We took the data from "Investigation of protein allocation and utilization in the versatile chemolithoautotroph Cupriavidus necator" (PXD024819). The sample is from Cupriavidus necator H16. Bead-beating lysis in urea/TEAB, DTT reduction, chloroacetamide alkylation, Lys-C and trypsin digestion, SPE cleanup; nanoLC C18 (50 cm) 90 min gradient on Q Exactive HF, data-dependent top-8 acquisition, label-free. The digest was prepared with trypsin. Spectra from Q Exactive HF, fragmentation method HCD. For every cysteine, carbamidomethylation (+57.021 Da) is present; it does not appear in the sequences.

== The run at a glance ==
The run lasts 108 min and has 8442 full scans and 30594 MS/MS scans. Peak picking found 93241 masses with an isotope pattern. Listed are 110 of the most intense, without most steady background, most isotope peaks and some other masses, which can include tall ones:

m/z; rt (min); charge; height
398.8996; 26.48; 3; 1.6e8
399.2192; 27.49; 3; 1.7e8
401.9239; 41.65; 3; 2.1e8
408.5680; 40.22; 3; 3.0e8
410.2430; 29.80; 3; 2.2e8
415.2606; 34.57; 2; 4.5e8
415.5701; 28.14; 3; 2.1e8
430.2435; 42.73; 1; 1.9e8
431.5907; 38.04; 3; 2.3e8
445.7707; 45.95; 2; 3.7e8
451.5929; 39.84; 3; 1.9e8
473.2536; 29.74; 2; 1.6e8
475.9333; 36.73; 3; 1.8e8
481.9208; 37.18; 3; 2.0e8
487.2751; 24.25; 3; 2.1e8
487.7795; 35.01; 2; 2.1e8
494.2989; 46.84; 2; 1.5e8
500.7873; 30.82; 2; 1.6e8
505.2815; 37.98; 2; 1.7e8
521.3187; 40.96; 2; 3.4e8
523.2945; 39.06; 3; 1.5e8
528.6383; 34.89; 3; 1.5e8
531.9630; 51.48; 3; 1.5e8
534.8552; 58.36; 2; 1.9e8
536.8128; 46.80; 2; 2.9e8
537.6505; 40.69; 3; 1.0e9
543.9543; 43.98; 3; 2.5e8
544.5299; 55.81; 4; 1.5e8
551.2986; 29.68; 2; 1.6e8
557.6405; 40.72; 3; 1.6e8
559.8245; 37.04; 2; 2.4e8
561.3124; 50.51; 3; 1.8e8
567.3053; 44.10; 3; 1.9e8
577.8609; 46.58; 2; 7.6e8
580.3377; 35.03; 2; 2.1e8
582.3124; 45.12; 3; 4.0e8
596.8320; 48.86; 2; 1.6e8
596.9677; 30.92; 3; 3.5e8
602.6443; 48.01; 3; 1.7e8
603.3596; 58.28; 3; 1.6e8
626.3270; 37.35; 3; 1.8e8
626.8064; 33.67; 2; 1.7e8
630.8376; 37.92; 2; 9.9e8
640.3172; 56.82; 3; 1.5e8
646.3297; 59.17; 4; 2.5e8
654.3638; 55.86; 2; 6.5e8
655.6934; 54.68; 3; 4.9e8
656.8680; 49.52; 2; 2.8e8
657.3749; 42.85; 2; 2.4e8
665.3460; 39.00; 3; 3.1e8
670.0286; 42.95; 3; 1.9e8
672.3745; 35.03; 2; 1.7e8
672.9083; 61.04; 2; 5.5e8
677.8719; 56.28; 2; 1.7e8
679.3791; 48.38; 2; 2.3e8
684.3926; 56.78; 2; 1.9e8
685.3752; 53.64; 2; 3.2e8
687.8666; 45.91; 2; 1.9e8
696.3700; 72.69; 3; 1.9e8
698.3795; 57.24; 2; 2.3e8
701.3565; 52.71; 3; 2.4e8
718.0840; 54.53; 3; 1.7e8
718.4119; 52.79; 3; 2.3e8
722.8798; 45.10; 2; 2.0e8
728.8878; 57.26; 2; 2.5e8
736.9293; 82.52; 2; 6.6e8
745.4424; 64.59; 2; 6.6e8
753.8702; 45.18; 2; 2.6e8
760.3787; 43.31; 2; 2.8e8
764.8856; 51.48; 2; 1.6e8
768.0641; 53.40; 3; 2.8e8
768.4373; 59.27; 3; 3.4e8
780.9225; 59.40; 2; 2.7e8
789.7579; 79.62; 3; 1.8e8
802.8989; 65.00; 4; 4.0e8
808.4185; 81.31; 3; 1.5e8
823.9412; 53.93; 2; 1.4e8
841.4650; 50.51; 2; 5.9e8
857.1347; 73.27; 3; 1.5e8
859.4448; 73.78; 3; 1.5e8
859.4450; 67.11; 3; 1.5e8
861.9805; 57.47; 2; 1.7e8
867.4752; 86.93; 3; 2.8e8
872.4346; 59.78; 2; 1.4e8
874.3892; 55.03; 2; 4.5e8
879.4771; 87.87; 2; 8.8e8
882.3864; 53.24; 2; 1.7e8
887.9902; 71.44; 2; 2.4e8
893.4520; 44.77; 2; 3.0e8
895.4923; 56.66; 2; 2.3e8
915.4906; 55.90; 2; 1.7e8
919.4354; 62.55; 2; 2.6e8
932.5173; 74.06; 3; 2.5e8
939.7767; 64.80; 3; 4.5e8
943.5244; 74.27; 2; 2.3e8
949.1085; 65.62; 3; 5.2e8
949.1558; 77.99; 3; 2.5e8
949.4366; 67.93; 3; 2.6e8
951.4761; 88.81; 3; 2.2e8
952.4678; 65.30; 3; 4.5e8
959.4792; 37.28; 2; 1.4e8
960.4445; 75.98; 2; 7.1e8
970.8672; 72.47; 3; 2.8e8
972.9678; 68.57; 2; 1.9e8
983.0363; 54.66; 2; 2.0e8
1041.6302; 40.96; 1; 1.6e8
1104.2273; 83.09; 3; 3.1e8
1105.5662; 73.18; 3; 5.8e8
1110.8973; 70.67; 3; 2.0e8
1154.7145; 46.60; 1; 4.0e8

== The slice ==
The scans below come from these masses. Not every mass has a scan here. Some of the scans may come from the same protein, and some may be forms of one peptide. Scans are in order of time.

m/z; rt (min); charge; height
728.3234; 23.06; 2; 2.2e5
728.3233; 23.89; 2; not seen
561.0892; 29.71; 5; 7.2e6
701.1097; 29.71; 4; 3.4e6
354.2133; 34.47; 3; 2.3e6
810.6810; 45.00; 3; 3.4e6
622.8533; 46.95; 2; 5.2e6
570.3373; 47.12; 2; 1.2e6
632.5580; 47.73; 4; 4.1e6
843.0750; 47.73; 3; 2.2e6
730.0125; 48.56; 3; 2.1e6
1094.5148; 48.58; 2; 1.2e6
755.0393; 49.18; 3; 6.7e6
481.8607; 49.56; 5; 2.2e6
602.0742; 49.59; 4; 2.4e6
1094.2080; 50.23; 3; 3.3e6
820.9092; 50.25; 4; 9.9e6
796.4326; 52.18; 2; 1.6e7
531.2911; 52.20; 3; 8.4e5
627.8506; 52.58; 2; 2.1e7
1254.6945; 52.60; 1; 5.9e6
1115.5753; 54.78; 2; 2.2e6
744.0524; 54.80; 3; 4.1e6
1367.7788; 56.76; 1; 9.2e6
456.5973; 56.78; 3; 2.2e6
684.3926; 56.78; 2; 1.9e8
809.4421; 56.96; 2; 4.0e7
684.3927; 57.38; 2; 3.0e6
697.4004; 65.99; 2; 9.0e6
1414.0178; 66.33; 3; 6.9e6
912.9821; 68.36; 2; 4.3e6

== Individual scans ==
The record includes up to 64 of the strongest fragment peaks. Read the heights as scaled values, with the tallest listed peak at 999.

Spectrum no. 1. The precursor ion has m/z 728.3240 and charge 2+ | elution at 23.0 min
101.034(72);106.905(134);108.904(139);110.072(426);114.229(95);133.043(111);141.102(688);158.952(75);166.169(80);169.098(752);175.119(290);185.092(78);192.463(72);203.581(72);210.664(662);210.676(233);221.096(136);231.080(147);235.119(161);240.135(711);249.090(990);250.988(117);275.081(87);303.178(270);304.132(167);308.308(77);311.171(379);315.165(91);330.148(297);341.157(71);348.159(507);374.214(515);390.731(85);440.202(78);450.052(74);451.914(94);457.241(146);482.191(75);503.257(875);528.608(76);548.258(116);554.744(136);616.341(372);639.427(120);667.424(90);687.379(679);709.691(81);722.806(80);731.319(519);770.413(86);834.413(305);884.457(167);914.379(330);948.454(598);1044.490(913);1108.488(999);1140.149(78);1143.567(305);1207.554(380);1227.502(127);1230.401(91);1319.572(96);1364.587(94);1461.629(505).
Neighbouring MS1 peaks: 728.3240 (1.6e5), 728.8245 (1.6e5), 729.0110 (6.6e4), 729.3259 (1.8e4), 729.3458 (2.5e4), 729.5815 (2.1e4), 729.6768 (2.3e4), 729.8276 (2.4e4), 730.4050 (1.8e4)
Proposed peptide: M(+15.99)TVCNM(+15.99)AIEAGAR, probability 99%
Fragment ions:
- 133.043: immonium C(cam)
- 175.119: y1
- 185.092: b2-CH4SO
- 221.096: a2
- 231.080: b2-H2O
- 249.090: b2
- 275.081: int(CN)
- 303.178: y3
- 330.148: b3-H2O
- 348.159: b3
- 374.214: y4
- 503.257: y5
- 554.744: y10 2+
- 616.341: y6
- 687.379: y7
- 770.413: y8-CH4SO
- 834.413: y8
- 884.457: y9-CH4SO
- 948.454: y9
- 1044.490: y10-CH4SO
- 1108.488: y10
- 1207.554: y11

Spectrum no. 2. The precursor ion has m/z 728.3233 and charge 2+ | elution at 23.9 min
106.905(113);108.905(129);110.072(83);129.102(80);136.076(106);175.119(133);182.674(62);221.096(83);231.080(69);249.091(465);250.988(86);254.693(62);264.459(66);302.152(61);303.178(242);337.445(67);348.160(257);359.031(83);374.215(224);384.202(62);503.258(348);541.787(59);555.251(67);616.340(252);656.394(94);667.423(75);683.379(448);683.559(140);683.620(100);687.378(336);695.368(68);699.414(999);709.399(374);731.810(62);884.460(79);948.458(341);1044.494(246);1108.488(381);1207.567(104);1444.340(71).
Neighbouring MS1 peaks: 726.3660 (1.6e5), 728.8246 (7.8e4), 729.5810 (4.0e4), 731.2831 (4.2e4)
The same precursor as scan 1. The peaks in common include scan 1's y3, y4, y5, y6, y7, y9, y10 and y11.
Proposed peptide: M(+15.99)TVCNM(+15.99)AIEAGAR, probability 99%
Fragment ions:
- 175.119: y1
- 221.096: a2
- 231.080: b2-H2O
- 249.091: b2
- 303.178: y3
- 348.160: b3
- 374.215: y4
- 503.258: y5
- 616.340: y6
- 687.378: y7
- 884.460: y9-CH4SO
- 948.458: y9
- 1044.494: y10-CH4SO
- 1108.488: y10
- 1207.567: y11

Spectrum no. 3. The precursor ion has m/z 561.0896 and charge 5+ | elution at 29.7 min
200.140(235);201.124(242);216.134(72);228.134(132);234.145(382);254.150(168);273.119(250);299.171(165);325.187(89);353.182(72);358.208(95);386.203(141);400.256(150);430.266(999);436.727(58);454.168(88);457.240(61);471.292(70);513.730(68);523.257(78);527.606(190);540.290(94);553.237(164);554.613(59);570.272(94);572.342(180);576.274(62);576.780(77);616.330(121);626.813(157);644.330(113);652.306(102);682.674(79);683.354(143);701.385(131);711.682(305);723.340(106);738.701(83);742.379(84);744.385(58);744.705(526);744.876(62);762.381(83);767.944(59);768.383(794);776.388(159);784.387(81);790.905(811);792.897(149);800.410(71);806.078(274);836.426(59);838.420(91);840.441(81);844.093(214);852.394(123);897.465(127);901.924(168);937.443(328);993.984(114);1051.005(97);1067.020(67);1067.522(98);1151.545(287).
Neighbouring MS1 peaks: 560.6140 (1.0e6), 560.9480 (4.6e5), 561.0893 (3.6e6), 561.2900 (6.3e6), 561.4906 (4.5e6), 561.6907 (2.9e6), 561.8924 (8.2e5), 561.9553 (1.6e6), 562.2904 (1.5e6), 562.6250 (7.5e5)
Proposed peptide: ISANLAVSDHNVPTTDRSHGIADPVSK, probability 99%
Fragment ions:
- 200.140: int(NL-CO)
- 201.124: b2
- 216.134: y2-H2O
- 228.134: int(NL)
- 234.145: y2
- 254.150: b3-H2O
- 273.119: int(SAN)
- 299.171: int(ANL)
- 358.208: a4
- 386.203: b4
- 430.266: y4
- 454.168: int(SDHN)
- 527.606: y15 3+
- 616.330: y6
- 644.330: y18 3+
- 682.674: y19 3+
- 711.682: y20 3+
- 742.379: y14 2+
- 744.705: y21 3+
- 768.383: y22 3+
- 790.905: y15 2+
- 806.078: y23 3+
- 840.441: y16 2+
- 844.093: y24 3+
- 897.465: y17 2+
- 1067.020: y20 2+
- 1067.522: y20 2+ M+1
Another precursor seems to contribute: VPLHFM(+15.99)NQETAPGVK (3+), giving y4 400.256, y5 471.292, y6 572.342, y7 701.385

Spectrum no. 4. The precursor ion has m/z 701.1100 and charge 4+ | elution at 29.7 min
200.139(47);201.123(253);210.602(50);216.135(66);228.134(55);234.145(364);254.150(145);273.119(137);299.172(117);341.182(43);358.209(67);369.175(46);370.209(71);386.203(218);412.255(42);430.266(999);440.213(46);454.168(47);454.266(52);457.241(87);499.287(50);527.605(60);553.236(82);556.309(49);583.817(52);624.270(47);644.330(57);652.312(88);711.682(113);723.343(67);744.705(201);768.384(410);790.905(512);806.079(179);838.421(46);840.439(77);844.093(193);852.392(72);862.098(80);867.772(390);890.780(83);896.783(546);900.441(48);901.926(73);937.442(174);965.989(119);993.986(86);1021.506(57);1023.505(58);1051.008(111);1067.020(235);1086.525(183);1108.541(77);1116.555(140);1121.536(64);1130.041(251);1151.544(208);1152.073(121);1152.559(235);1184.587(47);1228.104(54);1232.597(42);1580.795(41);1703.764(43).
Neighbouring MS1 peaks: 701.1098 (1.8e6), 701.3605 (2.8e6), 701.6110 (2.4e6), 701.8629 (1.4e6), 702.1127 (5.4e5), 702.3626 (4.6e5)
The same neutral mass as scan 3, at another charge and at about the same time. The peaks in common include that scan's y16 2+, y18 3+, y20 2+, y20 3+, y21 3+, y22 3+, y23 3+ and y24 3+.
Proposed peptide: ISANLAVSDHNVPTTDRSHGIADPVSK, probability 99%
Fragment ions:
- 200.139: int(NL-CO)
- 201.123: b2
- 216.135: y2-H2O
- 228.134: int(NL)
- 234.145: y2
- 254.150: b3-H2O
- 273.119: int(SAN)
- 299.172: int(ANL)
- 358.209: a4
- 369.175: b4-NH3
- 370.209: int(ANLA)
- 386.203: b4
- 412.255: y4-H2O
- 430.266: y4
- 454.168: int(SDHN)
- 499.287: b5
- 527.605: y15 3+
- 583.817: y11 2+
- 644.330: y18 3+
- 711.682: y20 3+
- 744.705: y21 3+
- 768.384: y22 3+
- 790.905: y15 2+
- 806.079: y23 3+
- 840.439: y16 2+
- 844.093: y24 3+
- 867.772: y25 3+
- 896.783: y26 3+
- 965.989: y18 2+
- 1023.505: y19 2+
- 1067.020: y20 2+
- 1116.555: y21 2+
- 1152.073: y22 2+
- 1580.795: y15

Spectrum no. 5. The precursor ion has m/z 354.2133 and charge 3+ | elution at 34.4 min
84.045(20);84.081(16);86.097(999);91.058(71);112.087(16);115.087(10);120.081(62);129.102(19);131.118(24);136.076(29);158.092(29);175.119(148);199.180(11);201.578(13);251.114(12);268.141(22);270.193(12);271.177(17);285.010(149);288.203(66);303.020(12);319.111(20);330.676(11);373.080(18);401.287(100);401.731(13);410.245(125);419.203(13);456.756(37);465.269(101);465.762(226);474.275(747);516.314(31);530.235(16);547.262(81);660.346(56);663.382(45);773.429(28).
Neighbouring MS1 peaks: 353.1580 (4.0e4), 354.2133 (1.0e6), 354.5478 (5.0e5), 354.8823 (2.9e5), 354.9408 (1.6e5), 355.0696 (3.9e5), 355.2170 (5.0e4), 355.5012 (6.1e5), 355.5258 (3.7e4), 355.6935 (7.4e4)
Proposed peptide: IQRFDILR, probability 99%
Fragment ions:
- 84.045: immonium Q-NH3
- 86.097: immonium L/I
- 112.087: immonium R-NH3
- 120.081: immonium F
- 158.092: y1-NH3
- 175.119: y1
- 270.193: y2-H2O
- 271.177: y2-NH3
- 288.203: y2
- 330.676: b5 2+
- 401.287: y3
- 401.731: y6-NH3 2+
- 410.245: y6 2+
- 419.203: int(RFD)
- 465.269: y7-H2O 2+
- 465.762: y7-NH3 2+
- 474.275: y7 2+
- 516.314: y4
- 547.262: int(QRFD)
- 660.346: b5
- 663.382: y5
- 773.429: b6

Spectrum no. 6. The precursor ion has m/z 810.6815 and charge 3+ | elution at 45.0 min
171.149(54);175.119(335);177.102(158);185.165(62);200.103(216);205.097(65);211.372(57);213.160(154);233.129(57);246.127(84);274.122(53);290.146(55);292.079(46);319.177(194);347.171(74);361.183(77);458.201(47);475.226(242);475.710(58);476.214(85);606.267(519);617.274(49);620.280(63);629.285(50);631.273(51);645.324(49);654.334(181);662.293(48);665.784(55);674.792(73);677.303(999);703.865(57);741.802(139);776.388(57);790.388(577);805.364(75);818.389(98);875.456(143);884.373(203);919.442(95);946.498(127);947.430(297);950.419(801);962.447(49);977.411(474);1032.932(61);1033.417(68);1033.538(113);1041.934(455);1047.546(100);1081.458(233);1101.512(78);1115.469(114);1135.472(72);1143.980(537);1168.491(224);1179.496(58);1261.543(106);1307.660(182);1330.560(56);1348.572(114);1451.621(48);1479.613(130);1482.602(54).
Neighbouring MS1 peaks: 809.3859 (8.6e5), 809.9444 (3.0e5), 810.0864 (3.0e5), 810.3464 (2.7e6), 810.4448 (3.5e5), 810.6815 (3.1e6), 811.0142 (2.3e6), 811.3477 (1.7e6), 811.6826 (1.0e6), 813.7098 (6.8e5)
Proposed peptide: AAGFEWREPGCSMCLAMNADR selected as M+1, probability 99%
Fragment ions:
- 175.119: y1
- 177.102: int(GF-CO)
- 200.103: b3
- 205.097: int(GF)
- 246.127: int(CL-CO)
- 274.122: int(CL)
- 290.146: y2
- 292.079: int(MC)
- 319.177: a4
- 347.171: b4
- 361.183: y3
- 458.201: b5-H2O
- 475.226: y4
- 475.710: y8 2+
- 476.214: b5
- 606.267: y5
- 631.273: b11 2+
- 662.293: b6
- 665.784: b12-H2O 2+
- 674.792: b12 2+
- 677.303: y6
- 741.802: y13 2+
- 790.388: y7
- 818.389: b7
- 884.373: y15 2+
- 919.442: a8
- 947.430: b8
- 950.419: y8
- 977.411: y16 2+
- 1032.932: y17-H2O 2+
- 1033.417: y17-NH3 2+
- 1041.934: y17 2+
- 1081.458: y9
- 1101.512: b10
- 1115.469: y18 2+
- 1135.472: y19-NH3 2+
- 1143.980: y19 2+
- 1168.491: y10
- 1179.496: y20 2+
- 1261.543: b11
- 1330.560: b12-H2O
- 1348.572: b12
- 1451.621: a13
- 1479.613: b13
- 1482.602: y13

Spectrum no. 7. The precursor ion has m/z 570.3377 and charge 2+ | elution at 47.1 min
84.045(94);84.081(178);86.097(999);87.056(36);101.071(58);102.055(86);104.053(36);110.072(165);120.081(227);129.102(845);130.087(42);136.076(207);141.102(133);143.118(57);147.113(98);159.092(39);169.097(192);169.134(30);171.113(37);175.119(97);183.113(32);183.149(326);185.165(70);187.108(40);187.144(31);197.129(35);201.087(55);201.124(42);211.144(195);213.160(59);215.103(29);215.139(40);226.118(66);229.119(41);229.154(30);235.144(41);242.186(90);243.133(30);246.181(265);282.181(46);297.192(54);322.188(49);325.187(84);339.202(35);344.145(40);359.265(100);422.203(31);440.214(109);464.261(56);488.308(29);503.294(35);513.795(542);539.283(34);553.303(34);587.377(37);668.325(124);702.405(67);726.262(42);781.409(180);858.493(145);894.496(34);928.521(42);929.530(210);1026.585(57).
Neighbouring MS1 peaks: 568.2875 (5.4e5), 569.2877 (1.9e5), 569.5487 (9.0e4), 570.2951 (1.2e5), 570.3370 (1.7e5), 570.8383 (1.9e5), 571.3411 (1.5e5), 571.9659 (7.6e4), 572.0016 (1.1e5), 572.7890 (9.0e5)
Proposed peptide: LPAGVDVEIKV, probability 99%
Fragment ions:
- 84.045: immonium E-H2O
- 84.081: immonium K-NH3
- 86.097: immonium L/I
- 102.055: immonium E
- 141.102: int(PA-CO)
- 169.097: int(PA)
- 183.149: a2
- 187.108: int(VD-CO)
- 201.124: int(VE-CO)
- 211.144: b2
- 215.103: int(VD)
- 215.139: int(EI-CO)
- 226.118: int(PAG)
- 229.119: int(VE)
- 229.154: y2-NH3
- 242.186: int(IK)
- 243.133: int(EI)
- 246.181: y2
- 282.181: b3
- 325.187: int(PAGV)
- 339.202: b4
- 344.145: int(DVE)
- 359.265: y3
- 440.214: int(PAGVD)
- 488.308: y4
- 513.795: y10 2+
- 539.283: int(PAGVDV)
- 553.303: b6
- 587.377: y5
- 702.405: y6
- 781.409: b8
- 858.493: y8
- 894.496: b9
- 929.530: y9
- 1026.585: y10

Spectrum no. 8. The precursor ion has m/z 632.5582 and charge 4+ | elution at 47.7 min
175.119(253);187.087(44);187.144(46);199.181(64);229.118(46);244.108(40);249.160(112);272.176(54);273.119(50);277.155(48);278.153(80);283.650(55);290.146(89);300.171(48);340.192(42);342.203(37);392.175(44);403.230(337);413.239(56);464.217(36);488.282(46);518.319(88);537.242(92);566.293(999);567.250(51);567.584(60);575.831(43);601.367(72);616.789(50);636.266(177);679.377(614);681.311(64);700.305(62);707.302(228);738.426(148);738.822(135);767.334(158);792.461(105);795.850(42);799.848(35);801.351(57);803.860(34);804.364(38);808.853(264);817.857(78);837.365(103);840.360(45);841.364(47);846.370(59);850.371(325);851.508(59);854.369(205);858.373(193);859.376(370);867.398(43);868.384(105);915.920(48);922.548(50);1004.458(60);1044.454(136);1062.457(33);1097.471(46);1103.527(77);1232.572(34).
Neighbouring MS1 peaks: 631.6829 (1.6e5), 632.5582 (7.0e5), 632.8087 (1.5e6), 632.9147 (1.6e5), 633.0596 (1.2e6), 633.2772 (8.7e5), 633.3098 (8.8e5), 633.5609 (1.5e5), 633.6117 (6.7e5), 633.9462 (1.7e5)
Proposed peptide: LWDDHTVHVEEDGTTLLYIDR, probability 99%
Fragment ions:
- 175.119: y1
- 249.160: int(LY-CO)
- 272.176: a2
- 273.119: y2-NH3
- 277.155: int(LY)
- 283.650: y4 2+
- 290.146: y2
- 300.171: b2
- 340.192: y5 2+
- 403.230: y3
- 566.293: y4
- 616.789: b10 2+
- 679.377: y5
- 681.311: b11 2+
- 738.822: b12 2+
- 767.334: b13 2+
- 792.461: y6
- 808.853: b14-H2O 2+
- 817.857: b14 2+
- 859.376: b15-H2O 2+
- 867.398: b7
- 868.384: b15 2+
- 915.920: b16-H2O 2+
- 1004.458: b8
- 1103.527: b9
- 1232.572: b10
Another precursor seems to contribute: IDLALHLALER (2+), giving b2 229.118, b3 342.203, b4 413.239, y4 488.282, y5 601.367, y6 738.426, y7 851.508, y8 922.548

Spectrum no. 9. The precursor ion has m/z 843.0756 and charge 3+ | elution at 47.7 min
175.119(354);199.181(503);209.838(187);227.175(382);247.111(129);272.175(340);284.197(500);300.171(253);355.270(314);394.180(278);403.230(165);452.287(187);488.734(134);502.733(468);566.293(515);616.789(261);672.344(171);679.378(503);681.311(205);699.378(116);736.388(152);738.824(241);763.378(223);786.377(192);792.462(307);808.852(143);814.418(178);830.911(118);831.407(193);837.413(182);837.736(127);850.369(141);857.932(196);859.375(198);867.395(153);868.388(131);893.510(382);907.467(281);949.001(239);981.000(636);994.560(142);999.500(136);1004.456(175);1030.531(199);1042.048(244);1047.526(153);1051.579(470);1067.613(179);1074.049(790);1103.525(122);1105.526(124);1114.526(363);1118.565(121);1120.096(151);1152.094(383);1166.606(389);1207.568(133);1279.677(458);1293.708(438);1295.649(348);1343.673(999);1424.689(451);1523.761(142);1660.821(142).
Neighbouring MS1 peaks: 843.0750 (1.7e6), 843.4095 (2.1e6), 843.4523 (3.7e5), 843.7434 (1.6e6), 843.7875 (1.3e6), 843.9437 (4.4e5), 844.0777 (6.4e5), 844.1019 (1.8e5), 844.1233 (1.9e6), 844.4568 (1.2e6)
The same neutral mass as scan 8, at another charge and at about the same time. Shared peaks include scan 8's b11 2+, b12 2+, b15 2+, y1, y3, y4, y5 and y6.
Proposed peptide: LWDDHTVHVEEDGTTLLYIDR, probability 99%
Fragment ions:
- 175.119: y1
- 199.181: int(LL-CO)
- 227.175: int(LL)
- 272.175: a2
- 300.171: b2
- 403.230: y3
- 502.733: b8 2+
- 566.293: y4
- 616.789: b10 2+
- 679.378: y5
- 681.311: b11 2+
- 738.824: b12 2+
- 792.462: y6
- 808.852: b14-H2O 2+
- 830.911: y14 2+
- 831.407: y14 2+ M+1
- 859.375: b15-H2O 2+
- 867.395: b7
- 868.388: b15 2+
- 893.510: y7
- 994.560: y8
- 999.500: y17 2+
- 1004.456: b8
- 1051.579: y9
- 1103.525: b9
- 1105.526: y19-H2O 2+
- 1114.526: y19 2+
- 1166.606: y10
- 1207.568: y20 2+
- 1295.649: y11
- 1424.689: y12
- 1523.761: y13
- 1660.821: y14

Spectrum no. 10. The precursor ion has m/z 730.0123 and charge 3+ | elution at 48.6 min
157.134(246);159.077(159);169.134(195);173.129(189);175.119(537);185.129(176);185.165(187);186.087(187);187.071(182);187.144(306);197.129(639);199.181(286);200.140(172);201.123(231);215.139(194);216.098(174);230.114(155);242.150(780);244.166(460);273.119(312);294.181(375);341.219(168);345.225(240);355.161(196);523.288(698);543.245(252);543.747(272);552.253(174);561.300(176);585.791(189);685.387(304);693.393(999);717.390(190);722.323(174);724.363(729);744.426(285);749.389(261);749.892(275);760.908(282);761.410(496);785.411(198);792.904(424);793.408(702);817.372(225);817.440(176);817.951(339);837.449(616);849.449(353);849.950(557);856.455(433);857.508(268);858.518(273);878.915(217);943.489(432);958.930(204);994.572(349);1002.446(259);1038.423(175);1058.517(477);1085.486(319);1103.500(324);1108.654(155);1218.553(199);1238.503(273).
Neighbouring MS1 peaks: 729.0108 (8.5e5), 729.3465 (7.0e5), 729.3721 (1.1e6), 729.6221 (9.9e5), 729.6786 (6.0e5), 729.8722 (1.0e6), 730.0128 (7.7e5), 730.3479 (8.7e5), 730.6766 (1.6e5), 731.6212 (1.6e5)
Proposed peptide: LQVDTLDANCDSYGITQFK, probability 99%
Fragment ions:
- 242.150: b2
- 294.181: y2
- 341.219: b3
- 523.288: y4
- 693.393: y6
- 785.411: b7
- 943.489: y8
- 1058.517: y9
- 1218.553: y10

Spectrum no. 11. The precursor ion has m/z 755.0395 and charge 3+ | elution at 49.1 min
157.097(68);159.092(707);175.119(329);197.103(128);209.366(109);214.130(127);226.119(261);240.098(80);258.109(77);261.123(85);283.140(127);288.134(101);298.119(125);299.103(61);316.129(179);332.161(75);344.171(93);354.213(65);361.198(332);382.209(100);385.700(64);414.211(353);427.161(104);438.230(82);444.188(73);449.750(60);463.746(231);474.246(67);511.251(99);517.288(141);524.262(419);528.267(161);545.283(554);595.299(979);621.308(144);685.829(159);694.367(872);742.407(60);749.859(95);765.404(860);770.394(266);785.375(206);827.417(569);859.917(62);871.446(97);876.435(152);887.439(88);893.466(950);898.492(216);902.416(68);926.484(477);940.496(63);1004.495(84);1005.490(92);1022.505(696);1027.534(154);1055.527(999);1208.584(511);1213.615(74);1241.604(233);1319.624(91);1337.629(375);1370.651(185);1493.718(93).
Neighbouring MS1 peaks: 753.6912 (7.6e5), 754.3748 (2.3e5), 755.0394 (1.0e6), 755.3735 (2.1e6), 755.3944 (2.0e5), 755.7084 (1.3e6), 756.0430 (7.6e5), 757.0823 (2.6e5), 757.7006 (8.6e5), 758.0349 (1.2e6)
Proposed peptide: GRPYAPQGVEWEQAVAYWR, probability 99%
Fragment ions:
- 157.097: int(GV)
- 159.092: immonium W
- 175.119: y1
- 197.103: b2-NH3
- 214.130: b2
- 226.119: int(PQ)
- 240.098: int(EQ-H2O)
- 258.109: int(EQ)
- 261.123: int(PY)
- 283.140: int(PQG)
- 288.134: int(EW-CO)
- 298.119: int(EW-H2O)
- 316.129: int(EW)
- 332.161: int(PYA)
- 344.171: y2-NH3
- 361.198: y2
- 382.209: int(PQGV)
- 385.700: b7 2+
- 414.211: b8 2+
- 444.188: int(WEQ)
- 463.746: b9 2+
- 474.246: b4
- 511.251: int(PQGVE)
- 517.288: a5
- 524.262: y3
- 528.267: b10 2+
- 545.283: b5
- 595.299: y4
- 621.308: b11 2+
- 685.829: b12 2+
- 694.367: y5
- 749.859: b13 2+
- 765.404: y6
- 770.394: b7
- 785.375: b14 2+
- 827.417: b8
- 859.917: y14 2+
- 876.435: y7-NH3
- 893.466: y7
- 898.492: a9
- 926.484: b9
- 1004.495: y8-H2O
- 1005.490: y8-H2O M+1
- 1022.505: y8
- 1027.534: a10
- 1055.527: b10
- 1208.584: y9
- 1213.615: a11
- 1241.604: b11
- 1319.624: y10-H2O
- 1337.629: y10
- 1370.651: b12
- 1493.718: y12

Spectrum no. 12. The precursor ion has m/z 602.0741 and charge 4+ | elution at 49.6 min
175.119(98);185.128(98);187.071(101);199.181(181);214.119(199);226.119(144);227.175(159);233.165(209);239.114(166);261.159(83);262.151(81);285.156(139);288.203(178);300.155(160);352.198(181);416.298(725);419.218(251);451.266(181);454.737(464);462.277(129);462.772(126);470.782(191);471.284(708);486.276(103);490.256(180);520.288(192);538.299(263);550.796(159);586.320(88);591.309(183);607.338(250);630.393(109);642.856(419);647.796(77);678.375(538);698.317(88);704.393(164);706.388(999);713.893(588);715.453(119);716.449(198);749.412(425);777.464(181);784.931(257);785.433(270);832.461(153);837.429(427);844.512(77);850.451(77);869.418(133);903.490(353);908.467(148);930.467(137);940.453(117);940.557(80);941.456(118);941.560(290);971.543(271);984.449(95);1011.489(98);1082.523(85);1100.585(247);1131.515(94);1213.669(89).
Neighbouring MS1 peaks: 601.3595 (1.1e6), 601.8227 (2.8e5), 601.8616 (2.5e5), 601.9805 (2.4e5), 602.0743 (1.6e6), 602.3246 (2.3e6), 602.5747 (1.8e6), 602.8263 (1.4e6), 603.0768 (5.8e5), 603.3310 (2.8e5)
Proposed peptide: THLVSPAMAAAAAIEGHFVDIRK, probability 99%
Fragment ions:
- 185.128: int(AI)
- 187.071: int(EG)
- 214.119: int(AAA)
- 239.114: b2
- 285.156: int(AAAA)
- 300.155: int(IEG)
- 352.198: b3
- 416.298: y3
- 419.218: b8 2+
- 451.266: b4
- 454.737: b9 2+
- 486.276: y8 2+
- 490.256: b10 2+
- 520.288: b5-H2O
- 538.299: b5
- 550.796: y9 2+
- 607.338: y10 2+
- 630.393: y5
- 642.856: y11 2+
- 678.375: y12 2+
- 706.388: b7
- 713.893: y13 2+
- 749.412: y14 2+
- 777.464: y6
- 784.931: y15 2+
- 785.433: y15 2+ M+1
- 837.429: b8
- 850.451: y16 2+
- 908.467: b9
- 971.543: y8
- 1100.585: y9
- 1213.669: y10

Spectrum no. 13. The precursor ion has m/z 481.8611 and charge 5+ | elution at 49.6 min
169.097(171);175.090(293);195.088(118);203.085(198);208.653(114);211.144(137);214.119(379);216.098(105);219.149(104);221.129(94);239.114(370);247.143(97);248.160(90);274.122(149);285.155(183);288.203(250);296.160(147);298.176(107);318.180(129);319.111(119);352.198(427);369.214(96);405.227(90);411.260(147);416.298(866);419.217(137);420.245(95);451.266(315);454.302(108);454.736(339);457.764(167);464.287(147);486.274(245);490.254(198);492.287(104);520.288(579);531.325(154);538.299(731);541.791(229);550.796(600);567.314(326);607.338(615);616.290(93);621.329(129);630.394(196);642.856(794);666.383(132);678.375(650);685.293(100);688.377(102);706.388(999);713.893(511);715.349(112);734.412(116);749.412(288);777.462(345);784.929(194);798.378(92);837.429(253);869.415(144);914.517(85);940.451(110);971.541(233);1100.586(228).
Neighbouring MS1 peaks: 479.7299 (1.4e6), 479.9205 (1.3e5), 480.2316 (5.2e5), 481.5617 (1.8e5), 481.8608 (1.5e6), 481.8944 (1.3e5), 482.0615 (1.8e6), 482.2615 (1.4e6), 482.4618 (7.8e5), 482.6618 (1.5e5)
Same neutral mass as scan 12, in a different charge state and at about the same time. Shared peaks include scan 12's y9, y9 2+, y10 2+, y11 2+, y12 2+, y13 2+, y14 2+ and y15 2+.
Proposed peptide: THLVSPAMAAAAAIEGHFVDIRK, probability 99%
Fragment ions:
- 169.097: int(PA)
- 175.090: int(AM-CO)
- 195.088: int(GH)
- 203.085: int(AM)
- 208.653: y3 2+
- 214.119: int(AAA)
- 219.149: int(FV-CO)
- 239.114: b2
- 247.143: int(FV)
- 274.122: int(AMA)
- 285.155: int(AAAA)
- 318.180: b6 2+
- 352.198: b3
- 405.227: y10 3+
- 416.298: y3
- 419.217: b8 2+
- 451.266: b4
- 454.736: b9 2+
- 457.764: y7 2+
- 486.274: y8 2+
- 490.254: b10 2+
- 520.288: b5-H2O
- 531.325: y4
- 538.299: b5
- 541.791: y9-H2O 2+
- 550.796: y9 2+
- 607.338: y10 2+
- 630.394: y5
- 642.856: y11 2+
- 678.375: y12 2+
- 688.377: b7-H2O
- 706.388: b7
- 713.893: y13 2+
- 749.412: y14 2+
- 777.462: y6
- 784.929: y15 2+
- 837.429: b8
- 914.517: y7
- 971.541: y8
- 1100.586: y9

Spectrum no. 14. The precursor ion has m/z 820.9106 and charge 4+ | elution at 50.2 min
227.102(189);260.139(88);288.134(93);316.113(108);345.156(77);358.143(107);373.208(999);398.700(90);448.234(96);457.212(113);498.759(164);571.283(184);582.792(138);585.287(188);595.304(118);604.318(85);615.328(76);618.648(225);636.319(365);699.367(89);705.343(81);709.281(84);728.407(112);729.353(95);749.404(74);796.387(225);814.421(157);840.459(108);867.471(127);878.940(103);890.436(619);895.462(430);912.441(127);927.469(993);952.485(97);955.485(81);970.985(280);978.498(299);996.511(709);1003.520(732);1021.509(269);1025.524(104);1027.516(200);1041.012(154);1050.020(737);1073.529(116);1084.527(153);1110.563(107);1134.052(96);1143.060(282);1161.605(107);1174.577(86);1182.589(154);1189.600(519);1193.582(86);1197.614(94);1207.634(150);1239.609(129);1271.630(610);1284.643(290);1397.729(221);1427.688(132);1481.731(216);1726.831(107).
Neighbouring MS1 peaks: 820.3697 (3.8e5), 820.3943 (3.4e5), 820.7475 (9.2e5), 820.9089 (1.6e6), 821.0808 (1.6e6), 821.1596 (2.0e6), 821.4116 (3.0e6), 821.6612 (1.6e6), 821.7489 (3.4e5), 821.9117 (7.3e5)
Proposed peptide: AEDVRPQVTWGTSPEMVISIEDRVPDPEK, probability 99%
Fragment ions:
- 227.102: int(PE)
- 260.139: int(TW-CO)
- 288.134: int(TW)
- 316.113: b3
- 345.156: int(TWG)
- 358.143: int(PEM)
- 373.208: y3
- 398.700: b7 2+
- 448.234: b8 2+
- 457.212: int(PEMV)
- 498.759: b9 2+
- 571.283: b5
- 582.792: b10-H2O 2+
- 585.287: y5
- 618.648: y16 3+
- 699.367: y12 2+
- 705.343: b13-H2O 2+
- 796.387: b7
- 814.421: y14 2+
- 840.459: y7
- 867.471: a8
- 878.940: y15 2+
- 895.462: b8
- 927.469: y16 2+
- 955.485: y8
- 970.985: y17 2+
- 978.498: b9-H2O
- 996.511: b9
- 1021.509: y18 2+
- 1027.516: y27 3+
- 1041.012: y19-H2O 2+
- 1050.020: y19 2+
- 1084.527: y9
- 1134.052: y20-H2O 2+
- 1143.060: y20 2+
- 1182.589: b10
- 1193.582: y21 2+
- 1197.614: y10
- 1239.609: b11
- 1284.643: y11
- 1397.729: y12
- 1427.688: b13
Another precursor seems to contribute: GRDIYLGDIWPTSEEIHALM(+15.99)K (3+), giving y5 615.328, y6 728.407, b8 890.436, b9 1003.520, y9 1073.529, y10 1174.577, b10 1189.600, y11 1271.630

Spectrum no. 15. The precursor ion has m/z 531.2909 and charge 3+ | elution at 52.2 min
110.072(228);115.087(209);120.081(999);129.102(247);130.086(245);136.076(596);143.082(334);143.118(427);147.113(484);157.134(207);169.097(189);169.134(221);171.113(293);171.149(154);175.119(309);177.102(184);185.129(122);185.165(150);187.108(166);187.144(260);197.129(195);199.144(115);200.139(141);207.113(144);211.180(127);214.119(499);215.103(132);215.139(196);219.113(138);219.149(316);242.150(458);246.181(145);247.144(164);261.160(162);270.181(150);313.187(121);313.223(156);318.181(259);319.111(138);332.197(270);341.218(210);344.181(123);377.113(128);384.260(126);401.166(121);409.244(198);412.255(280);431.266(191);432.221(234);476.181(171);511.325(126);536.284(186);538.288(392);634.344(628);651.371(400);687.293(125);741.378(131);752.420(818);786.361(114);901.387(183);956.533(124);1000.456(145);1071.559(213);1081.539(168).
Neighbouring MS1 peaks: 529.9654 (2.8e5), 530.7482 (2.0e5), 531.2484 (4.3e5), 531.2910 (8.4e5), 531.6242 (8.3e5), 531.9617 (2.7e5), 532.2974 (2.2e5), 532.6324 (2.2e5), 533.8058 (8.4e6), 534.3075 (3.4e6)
Proposed peptide: AGLVAVDDVTLEYVK, probability 99%
Fragment ions:
- 129.102: y1-H2O
- 130.086: y1-NH3
- 136.076: immonium Y
- 147.113: y1
- 242.150: b3
- 246.181: y2
- 270.181: int(GLV)
- 313.223: a4
- 341.218: b4
- 344.181: int(TLE)
- 384.260: a5
- 401.166: int(AVDD)
- 409.244: y3
- 412.255: b5
- 511.325: b6
- 538.288: y4
- 634.344: y5-NH3
- 651.371: y5
- 741.378: b8
- 752.420: y6
- 1081.539: y9

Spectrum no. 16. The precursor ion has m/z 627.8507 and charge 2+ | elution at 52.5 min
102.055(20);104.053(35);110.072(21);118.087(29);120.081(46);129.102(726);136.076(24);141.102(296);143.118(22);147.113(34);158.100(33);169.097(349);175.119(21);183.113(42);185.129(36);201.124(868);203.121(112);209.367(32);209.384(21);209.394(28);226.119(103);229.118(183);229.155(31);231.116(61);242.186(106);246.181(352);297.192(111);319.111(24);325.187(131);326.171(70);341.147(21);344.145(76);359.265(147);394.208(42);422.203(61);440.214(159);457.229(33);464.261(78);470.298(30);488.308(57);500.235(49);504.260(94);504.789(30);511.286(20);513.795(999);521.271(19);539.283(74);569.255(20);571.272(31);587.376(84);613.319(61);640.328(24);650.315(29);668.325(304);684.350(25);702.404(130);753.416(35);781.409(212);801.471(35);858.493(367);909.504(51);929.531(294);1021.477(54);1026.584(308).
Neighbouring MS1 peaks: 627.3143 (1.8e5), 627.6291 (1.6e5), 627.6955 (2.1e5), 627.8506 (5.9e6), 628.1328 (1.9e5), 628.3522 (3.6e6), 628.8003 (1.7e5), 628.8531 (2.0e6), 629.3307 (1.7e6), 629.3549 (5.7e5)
Against scan 7, this peptide measures about 115.03 Da heavier. The peaks in common include that scan's y3, y4, y5, y6, y8, y9, y10 and y10 2+. Moved by the same mass: that scan's b2 to 326.171 (b3 here), b6 to 668.325 (b7 here).
Proposed peptide: DLPAGVDVEIKV, probability 99%
Fragment ions:
- 102.055: immonium E
- 118.087: y1
- 141.102: int(PA-CO)
- 169.097: int(PA)
- 201.124: a2
- 226.119: int(PAG)
- 229.118: b2
- 229.155: y2-NH3
- 242.186: int(IK)
- 246.181: y2
- 325.187: int(PAGV)
- 326.171: b3
- 344.145: int(DVE)
- 359.265: y3
- 440.214: int(PAGVD)
- 457.229: int(DVEI)
- 470.298: y4-H2O
- 488.308: y4
- 504.789: y10-H2O 2+
- 513.795: y10 2+
- 539.283: int(PAGVDV)
- 587.376: y5
- 640.328: a7
- 650.315: b7-H2O
- 668.325: b7
- 702.404: y6
- 801.471: y7
- 858.493: y8
- 929.531: y9
- 1026.584: y10

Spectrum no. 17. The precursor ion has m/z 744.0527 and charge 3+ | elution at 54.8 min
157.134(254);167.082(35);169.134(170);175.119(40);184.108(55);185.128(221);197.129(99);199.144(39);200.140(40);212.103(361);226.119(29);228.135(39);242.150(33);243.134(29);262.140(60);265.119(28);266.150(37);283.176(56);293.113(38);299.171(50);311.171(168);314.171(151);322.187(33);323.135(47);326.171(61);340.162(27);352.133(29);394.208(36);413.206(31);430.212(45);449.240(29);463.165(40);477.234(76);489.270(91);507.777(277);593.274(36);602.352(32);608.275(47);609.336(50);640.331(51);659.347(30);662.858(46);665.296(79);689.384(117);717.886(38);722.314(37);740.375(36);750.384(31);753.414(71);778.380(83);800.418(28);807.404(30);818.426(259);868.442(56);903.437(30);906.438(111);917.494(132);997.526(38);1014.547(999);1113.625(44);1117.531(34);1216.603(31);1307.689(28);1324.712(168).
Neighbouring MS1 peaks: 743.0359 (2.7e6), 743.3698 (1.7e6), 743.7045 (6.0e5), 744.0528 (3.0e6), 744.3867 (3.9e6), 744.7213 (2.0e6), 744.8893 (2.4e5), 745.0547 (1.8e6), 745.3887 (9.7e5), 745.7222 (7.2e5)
Proposed peptide: ALEYMGLQPNVPVESINIDK, probability 99%
Fragment ions:
- 157.134: a2
- 169.134: int(VP-CO)
- 184.108: int(PN-CO)
- 185.128: b2
- 197.129: int(VP)
- 200.140: int(IN-CO)
- 212.103: int(PN)
- 226.119: int(QP)
- 228.135: int(IN)
- 242.150: int(LQ)
- 243.134: int(LE)
- 262.140: y2
- 265.119: int(EY-CO)
- 293.113: int(EY)
- 299.171: int(GLQ)
- 311.171: int(PNV)
- 314.171: b3
- 326.171: int(PVE)
- 340.162: int(QPN)
- 352.133: int(YMG)
- 413.206: int(PVES)
- 430.212: int(MGLQ)
- 449.240: a4
- 477.234: b4
- 489.270: y4
- 507.777: y9 2+
- 602.352: y5
- 608.275: b5
- 640.331: int(PVESIN)
- 662.858: y12 2+
- 665.296: b6
- 689.384: y6
- 717.886: y13-H2O 2+
- 750.384: a7
- 778.380: b7
- 800.418: y7-H2O
- 818.426: y7
- 906.438: b8
- 917.494: y8
- 997.526: y9-NH3
- 1014.547: y9
- 1113.625: y10
- 1117.531: b10
- 1216.603: b11
- 1307.689: y12-NH3
- 1324.712: y12

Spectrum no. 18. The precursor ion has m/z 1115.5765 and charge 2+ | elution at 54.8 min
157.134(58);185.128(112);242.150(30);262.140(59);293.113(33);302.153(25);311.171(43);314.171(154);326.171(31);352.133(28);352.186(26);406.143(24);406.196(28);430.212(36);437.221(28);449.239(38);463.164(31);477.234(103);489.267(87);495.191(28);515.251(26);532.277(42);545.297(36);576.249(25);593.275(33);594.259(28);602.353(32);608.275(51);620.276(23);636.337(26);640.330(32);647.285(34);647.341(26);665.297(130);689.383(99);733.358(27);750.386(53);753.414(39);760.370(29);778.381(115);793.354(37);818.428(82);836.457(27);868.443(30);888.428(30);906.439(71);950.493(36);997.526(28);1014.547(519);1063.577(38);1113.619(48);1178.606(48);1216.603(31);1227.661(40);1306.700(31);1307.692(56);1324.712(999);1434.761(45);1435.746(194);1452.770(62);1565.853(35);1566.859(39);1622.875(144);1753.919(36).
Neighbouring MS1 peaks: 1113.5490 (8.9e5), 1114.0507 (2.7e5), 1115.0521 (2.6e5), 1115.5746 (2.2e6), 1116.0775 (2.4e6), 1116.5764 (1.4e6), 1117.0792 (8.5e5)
The same neutral mass as scan 17, in a different charge state and at about the same time. Recurring here: scan 17's y2, y4, y5, y6, y7, y9, y10 and y12.
Proposed peptide: ALEYMGLQPNVPVESINIDK, probability 99%
Fragment ions:
- 157.134: a2
- 185.128: b2
- 242.150: int(LQ)
- 262.140: y2
- 293.113: int(EY)
- 302.153: int(MGL)
- 311.171: int(PNV)
- 314.171: b3
- 326.171: int(PVE)
- 352.133: int(YMG)
- 406.196: int(LEY)
- 430.212: int(MGLQ)
- 449.239: a4
- 477.234: b4
- 489.267: y4
- 602.353: y5
- 608.275: b5
- 636.337: int(PNVPVE)
- 640.330: int(PVESIN)
- 647.285: b6-H2O
- 665.297: b6
- 689.383: y6
- 750.386: a7
- 760.370: b7-H2O
- 778.381: b7
- 818.428: y7
- 888.428: b8-H2O
- 906.439: b8
- 997.526: y9-NH3
- 1014.547: y9
- 1113.619: y10
- 1216.603: b11
- 1227.661: y11
- 1306.700: y12-H2O
- 1307.692: y12-NH3
- 1324.712: y12
- 1434.761: y13-H2O
- 1435.746: y13-NH3
- 1452.770: y13
- 1565.853: y14
- 1566.859: y14 M+1
- 1622.875: y15
- 1753.919: y16

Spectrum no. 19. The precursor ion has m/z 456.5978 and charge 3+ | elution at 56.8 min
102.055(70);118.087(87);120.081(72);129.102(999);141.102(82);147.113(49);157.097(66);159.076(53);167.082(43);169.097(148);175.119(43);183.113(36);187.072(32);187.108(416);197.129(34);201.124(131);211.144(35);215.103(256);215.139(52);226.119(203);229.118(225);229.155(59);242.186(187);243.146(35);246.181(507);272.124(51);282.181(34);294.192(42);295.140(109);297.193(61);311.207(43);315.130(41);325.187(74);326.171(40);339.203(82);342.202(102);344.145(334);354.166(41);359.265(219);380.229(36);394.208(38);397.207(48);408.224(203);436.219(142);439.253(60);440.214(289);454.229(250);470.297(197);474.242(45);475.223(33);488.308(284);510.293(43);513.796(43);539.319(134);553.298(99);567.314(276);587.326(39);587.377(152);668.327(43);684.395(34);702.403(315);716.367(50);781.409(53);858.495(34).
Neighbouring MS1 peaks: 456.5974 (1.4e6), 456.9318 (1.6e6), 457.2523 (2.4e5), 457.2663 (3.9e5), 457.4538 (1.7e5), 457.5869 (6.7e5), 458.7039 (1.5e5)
Compared with scan 16, this peptide measures about 113.08 Da heavier. The peaks in common include that scan's y1, y2, y3, y4, y5, y6, y8 and y10 2+. Moved by the same mass: scan 16's b2 to 342.202 (b3 here), b3 to 439.253 (b4 here), b7 to 781.409 (b8 here).
Proposed peptide: LDLPAGVDVEIKV, probability 99%
Fragment ions:
- 102.055: immonium E
- 118.087: y1
- 201.124: a2
- 226.119: int(PAG)
- 229.118: b2
- 229.155: y2-NH3
- 246.181: y2
- 272.124: int(GVD)
- 282.181: int(LPA)
- 294.192: y5 2+
- 325.187: int(PAGV)
- 326.171: int(DLP)
- 339.203: int(LPAG)
- 342.202: b3
- 344.145: int(DVE)
- 359.265: y3
- 397.207: int(DLPA)
- 439.253: b4
- 440.214: int(PAGVD)
- 470.297: y4-H2O
- 488.308: y4
- 510.293: b5
- 513.796: y10 2+
- 539.319: a6
- 567.314: b6
- 587.377: y5
- 684.395: y6-H2O
- 702.403: y6
- 781.409: b8
- 858.495: y8

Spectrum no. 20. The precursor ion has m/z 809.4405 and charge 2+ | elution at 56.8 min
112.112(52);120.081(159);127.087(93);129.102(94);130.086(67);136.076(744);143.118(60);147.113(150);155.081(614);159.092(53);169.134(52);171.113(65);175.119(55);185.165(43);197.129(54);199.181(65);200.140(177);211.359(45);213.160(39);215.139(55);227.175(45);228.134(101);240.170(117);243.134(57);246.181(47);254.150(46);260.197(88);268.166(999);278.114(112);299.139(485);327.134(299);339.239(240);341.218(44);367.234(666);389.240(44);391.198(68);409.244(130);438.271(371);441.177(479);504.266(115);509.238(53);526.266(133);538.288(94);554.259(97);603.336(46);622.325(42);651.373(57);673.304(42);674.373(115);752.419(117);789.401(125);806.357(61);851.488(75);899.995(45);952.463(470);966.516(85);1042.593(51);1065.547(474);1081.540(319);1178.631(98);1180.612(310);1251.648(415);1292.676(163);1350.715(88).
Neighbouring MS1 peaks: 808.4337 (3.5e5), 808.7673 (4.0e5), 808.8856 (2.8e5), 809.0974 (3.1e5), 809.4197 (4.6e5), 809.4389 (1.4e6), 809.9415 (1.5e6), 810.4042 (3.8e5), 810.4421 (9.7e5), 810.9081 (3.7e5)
Against scan 15, this peptide measures about 26.02 Da heavier. Shared peaks include that scan's y1, y2, y3, y4, y5, y6 and y9. Shifted by that mass: that scan's b3 to 268.166, b4 to 367.234, b5 to 438.271.
Proposed peptide: (+26.02)-AGLVAVDDVTLEYVK, probability 90%
Fragment ions:
- 127.087: a2
- 129.102: y1-H2O
- 130.086: y1-NH3
- 136.076: immonium Y
- 143.118: int(GL-CO)
- 147.113: y1
- 155.081: b2
- 171.113: int(GL)
- 185.165: int(LV-CO)
- 197.129: int(TL-H2O)
- 213.160: int(LV)
- 215.139: int(TL)
- 240.170: a3
- 243.134: int(LE)
- 246.181: y2
- 268.166: b3
- 339.239: a4
- 341.218: int(GLVA)
- 367.234: b4
- 409.244: y3
- 438.271: b5
- 538.288: y4
- 651.373: y5
- 752.419: y6
- 851.488: y7
- 966.516: y8
- 1081.540: y9
- 1180.612: y10
- 1251.648: y11
- 1350.715: y12

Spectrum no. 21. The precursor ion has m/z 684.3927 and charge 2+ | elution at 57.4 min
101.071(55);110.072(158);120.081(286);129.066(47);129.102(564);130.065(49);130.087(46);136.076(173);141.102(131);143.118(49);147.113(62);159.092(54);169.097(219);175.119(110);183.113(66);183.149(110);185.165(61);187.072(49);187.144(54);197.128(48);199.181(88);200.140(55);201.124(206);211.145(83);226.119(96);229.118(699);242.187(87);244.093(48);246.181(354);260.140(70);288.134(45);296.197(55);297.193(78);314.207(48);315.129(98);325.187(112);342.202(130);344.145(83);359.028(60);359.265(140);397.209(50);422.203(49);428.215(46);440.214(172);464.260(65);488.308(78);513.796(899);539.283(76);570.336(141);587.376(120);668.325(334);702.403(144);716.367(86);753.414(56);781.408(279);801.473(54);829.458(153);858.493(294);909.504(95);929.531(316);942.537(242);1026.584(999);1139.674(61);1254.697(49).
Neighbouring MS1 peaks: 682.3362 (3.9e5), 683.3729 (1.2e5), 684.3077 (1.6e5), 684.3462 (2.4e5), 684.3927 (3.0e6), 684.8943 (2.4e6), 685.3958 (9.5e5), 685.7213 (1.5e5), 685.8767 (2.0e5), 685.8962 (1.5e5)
The same neutral mass as scan 19, at another charge. Recurring here: that scan's b8, y2, y3, y4, y5, y6, y8 and y10 2+.
Proposed peptide: LDLPAGVDVEIKV, probability 99%
Fragment ions:
- 101.071: int(AG-CO)
- 129.066: int(AG)
- 141.102: int(PA-CO)
- 169.097: int(PA)
- 183.149: int(LP-CO)
- 201.124: a2
- 211.145: int(LP)
- 226.119: int(PAG)
- 229.118: b2
- 242.187: int(IK)
- 246.181: y2
- 314.207: a3
- 325.187: int(PAGV)
- 342.202: b3
- 344.145: int(DVE)
- 359.265: y3
- 397.209: int(DLPA)
- 440.214: int(PAGVD)
- 488.308: y4
- 513.796: y10 2+
- 539.283: int(PAGVDV)
- 570.336: y11 2+
- 587.376: y5
- 702.403: y6
- 753.414: a8
- 781.408: b8
- 801.473: y7
- 858.493: y8
- 929.531: y9
- 1026.584: y10
- 1139.674: y11
- 1254.697: y12

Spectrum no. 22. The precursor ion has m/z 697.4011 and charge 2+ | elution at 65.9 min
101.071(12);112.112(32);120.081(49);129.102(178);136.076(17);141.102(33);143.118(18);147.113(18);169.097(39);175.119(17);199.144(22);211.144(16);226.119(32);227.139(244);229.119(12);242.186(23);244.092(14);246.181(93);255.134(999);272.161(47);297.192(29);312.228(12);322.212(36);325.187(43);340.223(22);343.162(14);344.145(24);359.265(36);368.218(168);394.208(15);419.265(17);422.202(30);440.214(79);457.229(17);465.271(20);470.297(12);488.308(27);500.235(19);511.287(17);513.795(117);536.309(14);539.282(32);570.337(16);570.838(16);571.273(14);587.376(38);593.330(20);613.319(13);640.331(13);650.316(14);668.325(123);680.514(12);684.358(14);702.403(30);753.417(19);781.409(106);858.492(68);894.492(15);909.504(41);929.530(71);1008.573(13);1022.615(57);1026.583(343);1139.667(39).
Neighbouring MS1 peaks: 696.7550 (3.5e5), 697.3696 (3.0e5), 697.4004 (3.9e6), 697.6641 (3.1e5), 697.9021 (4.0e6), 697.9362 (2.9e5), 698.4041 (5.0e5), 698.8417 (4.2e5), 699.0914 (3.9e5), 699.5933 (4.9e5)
Against scan 19, the neutral mass is about 26.02 Da heavier. Recurring here: scan 19's y2, y3, y4, y5, y6, y8 and y10 2+. Moved by the same mass: that scan's b2 to 255.134, b3 to 368.218, b4 to 465.271, b5 to 536.309, b6 to 593.330.
Proposed peptide: (+26.02)-LDLPAGVDVEIKV, probability 90%
Fragment ions:
- 112.112: a1
- 141.102: int(PA-CO)
- 169.097: int(PA)
- 211.144: int(LP)
- 226.119: int(PAG)
- 227.139: a2
- 229.119: int(DL)
- 242.186: int(IK)
- 246.181: y2
- 255.134: b2
- 325.187: int(PAGV)
- 340.223: a3
- 343.162: int(AGVD)
- 344.145: int(DVE)
- 359.265: y3
- 368.218: b3
- 440.214: int(PAGVD)
- 457.229: int(DVEI)
- 465.271: b4
- 470.297: y4-H2O
- 488.308: y4
- 513.795: y10 2+
- 536.309: b5
- 539.282: int(PAGVDV)
- 570.337: y11 2+
- 570.838: y11 2+ M+1
- 587.376: y5
- 593.330: b6
- 702.403: y6
- 858.492: y8
- 929.530: y9
- 1008.573: y10-H2O
- 1026.583: y10
- 1139.667: y11

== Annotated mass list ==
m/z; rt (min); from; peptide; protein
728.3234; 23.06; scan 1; M(+15.99)TVCNM(+15.99)AIEAGAR; leuC3
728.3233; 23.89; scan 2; M(+15.99)TVCNM(+15.99)AIEAGAR; leuC3
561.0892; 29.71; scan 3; ISANLAVSDHNVPTTDRSHGIADPVSK; leuC3
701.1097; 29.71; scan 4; ISANLAVSDHNVPTTDRSHGIADPVSK; leuC3
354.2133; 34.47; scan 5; IQRFDILR; rpsJ
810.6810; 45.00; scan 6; AAGFEWREPGCSMCLAMNADR selected as M+1; leuC3
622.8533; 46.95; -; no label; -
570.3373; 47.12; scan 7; LPAGVDVEIKV; rpsJ
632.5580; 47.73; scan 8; LWDDHTVHVEEDGTTLLYIDR; leuC3
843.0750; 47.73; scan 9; LWDDHTVHVEEDGTTLLYIDR; leuC3
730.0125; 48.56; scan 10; LQVDTLDANCDSYGITQFK; leuC3
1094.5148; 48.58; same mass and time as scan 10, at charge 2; LQVDTLDANCDSYGITQFK; leuC3
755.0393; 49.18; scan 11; GRPYAPQGVEWEQAVAYWR; leuC3
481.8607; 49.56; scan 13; THLVSPAMAAAAAIEGHFVDIRK; leuC3
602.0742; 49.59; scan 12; THLVSPAMAAAAAIEGHFVDIRK; leuC3
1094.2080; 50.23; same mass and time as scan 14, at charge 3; AEDVRPQVTWGTSPEMVISIEDRVPDPEK; leuC3
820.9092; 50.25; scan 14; AEDVRPQVTWGTSPEMVISIEDRVPDPEK; leuC3
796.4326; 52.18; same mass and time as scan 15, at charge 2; AGLVAVDDVTLEYVK; leuC3
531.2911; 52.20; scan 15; AGLVAVDDVTLEYVK; leuC3
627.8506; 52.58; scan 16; DLPAGVDVEIKV; rpsJ
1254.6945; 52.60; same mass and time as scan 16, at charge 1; DLPAGVDVEIKV; rpsJ
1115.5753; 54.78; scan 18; ALEYMGLQPNVPVESINIDK; leuC3
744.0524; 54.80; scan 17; ALEYMGLQPNVPVESINIDK; leuC3
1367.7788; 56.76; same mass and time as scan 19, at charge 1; LDLPAGVDVEIKV; rpsJ
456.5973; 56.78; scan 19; LDLPAGVDVEIKV; rpsJ
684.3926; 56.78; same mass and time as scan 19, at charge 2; LDLPAGVDVEIKV; rpsJ
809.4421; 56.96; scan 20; (+26.02)-AGLVAVDDVTLEYVK; leuC3
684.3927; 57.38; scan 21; LDLPAGVDVEIKV; rpsJ
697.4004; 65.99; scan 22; (+26.02)-LDLPAGVDVEIKV; rpsJ
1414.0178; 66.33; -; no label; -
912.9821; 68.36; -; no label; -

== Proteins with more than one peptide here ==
- Scans 1, 2, 3, 4, 6, 8, 9, 10, 11, 12, 13, 14, 15, 17, 18 and 20: 10 peptides of 3-isopropylmalate dehydratase large subunit (leuC3, Q0K8G8). These scans cover residues 9-29, 54-99, 217-263, 281-309, 322-341, 400-420 and 445-467 of its 469 residues.
- Scans 5, 7, 16, 19, 21 and 22: 4 peptides of Small ribosomal subunit protein uS10 (rpsJ, Q0K613). These scans cover residues 46-53 and 90-102 of its 102 residues.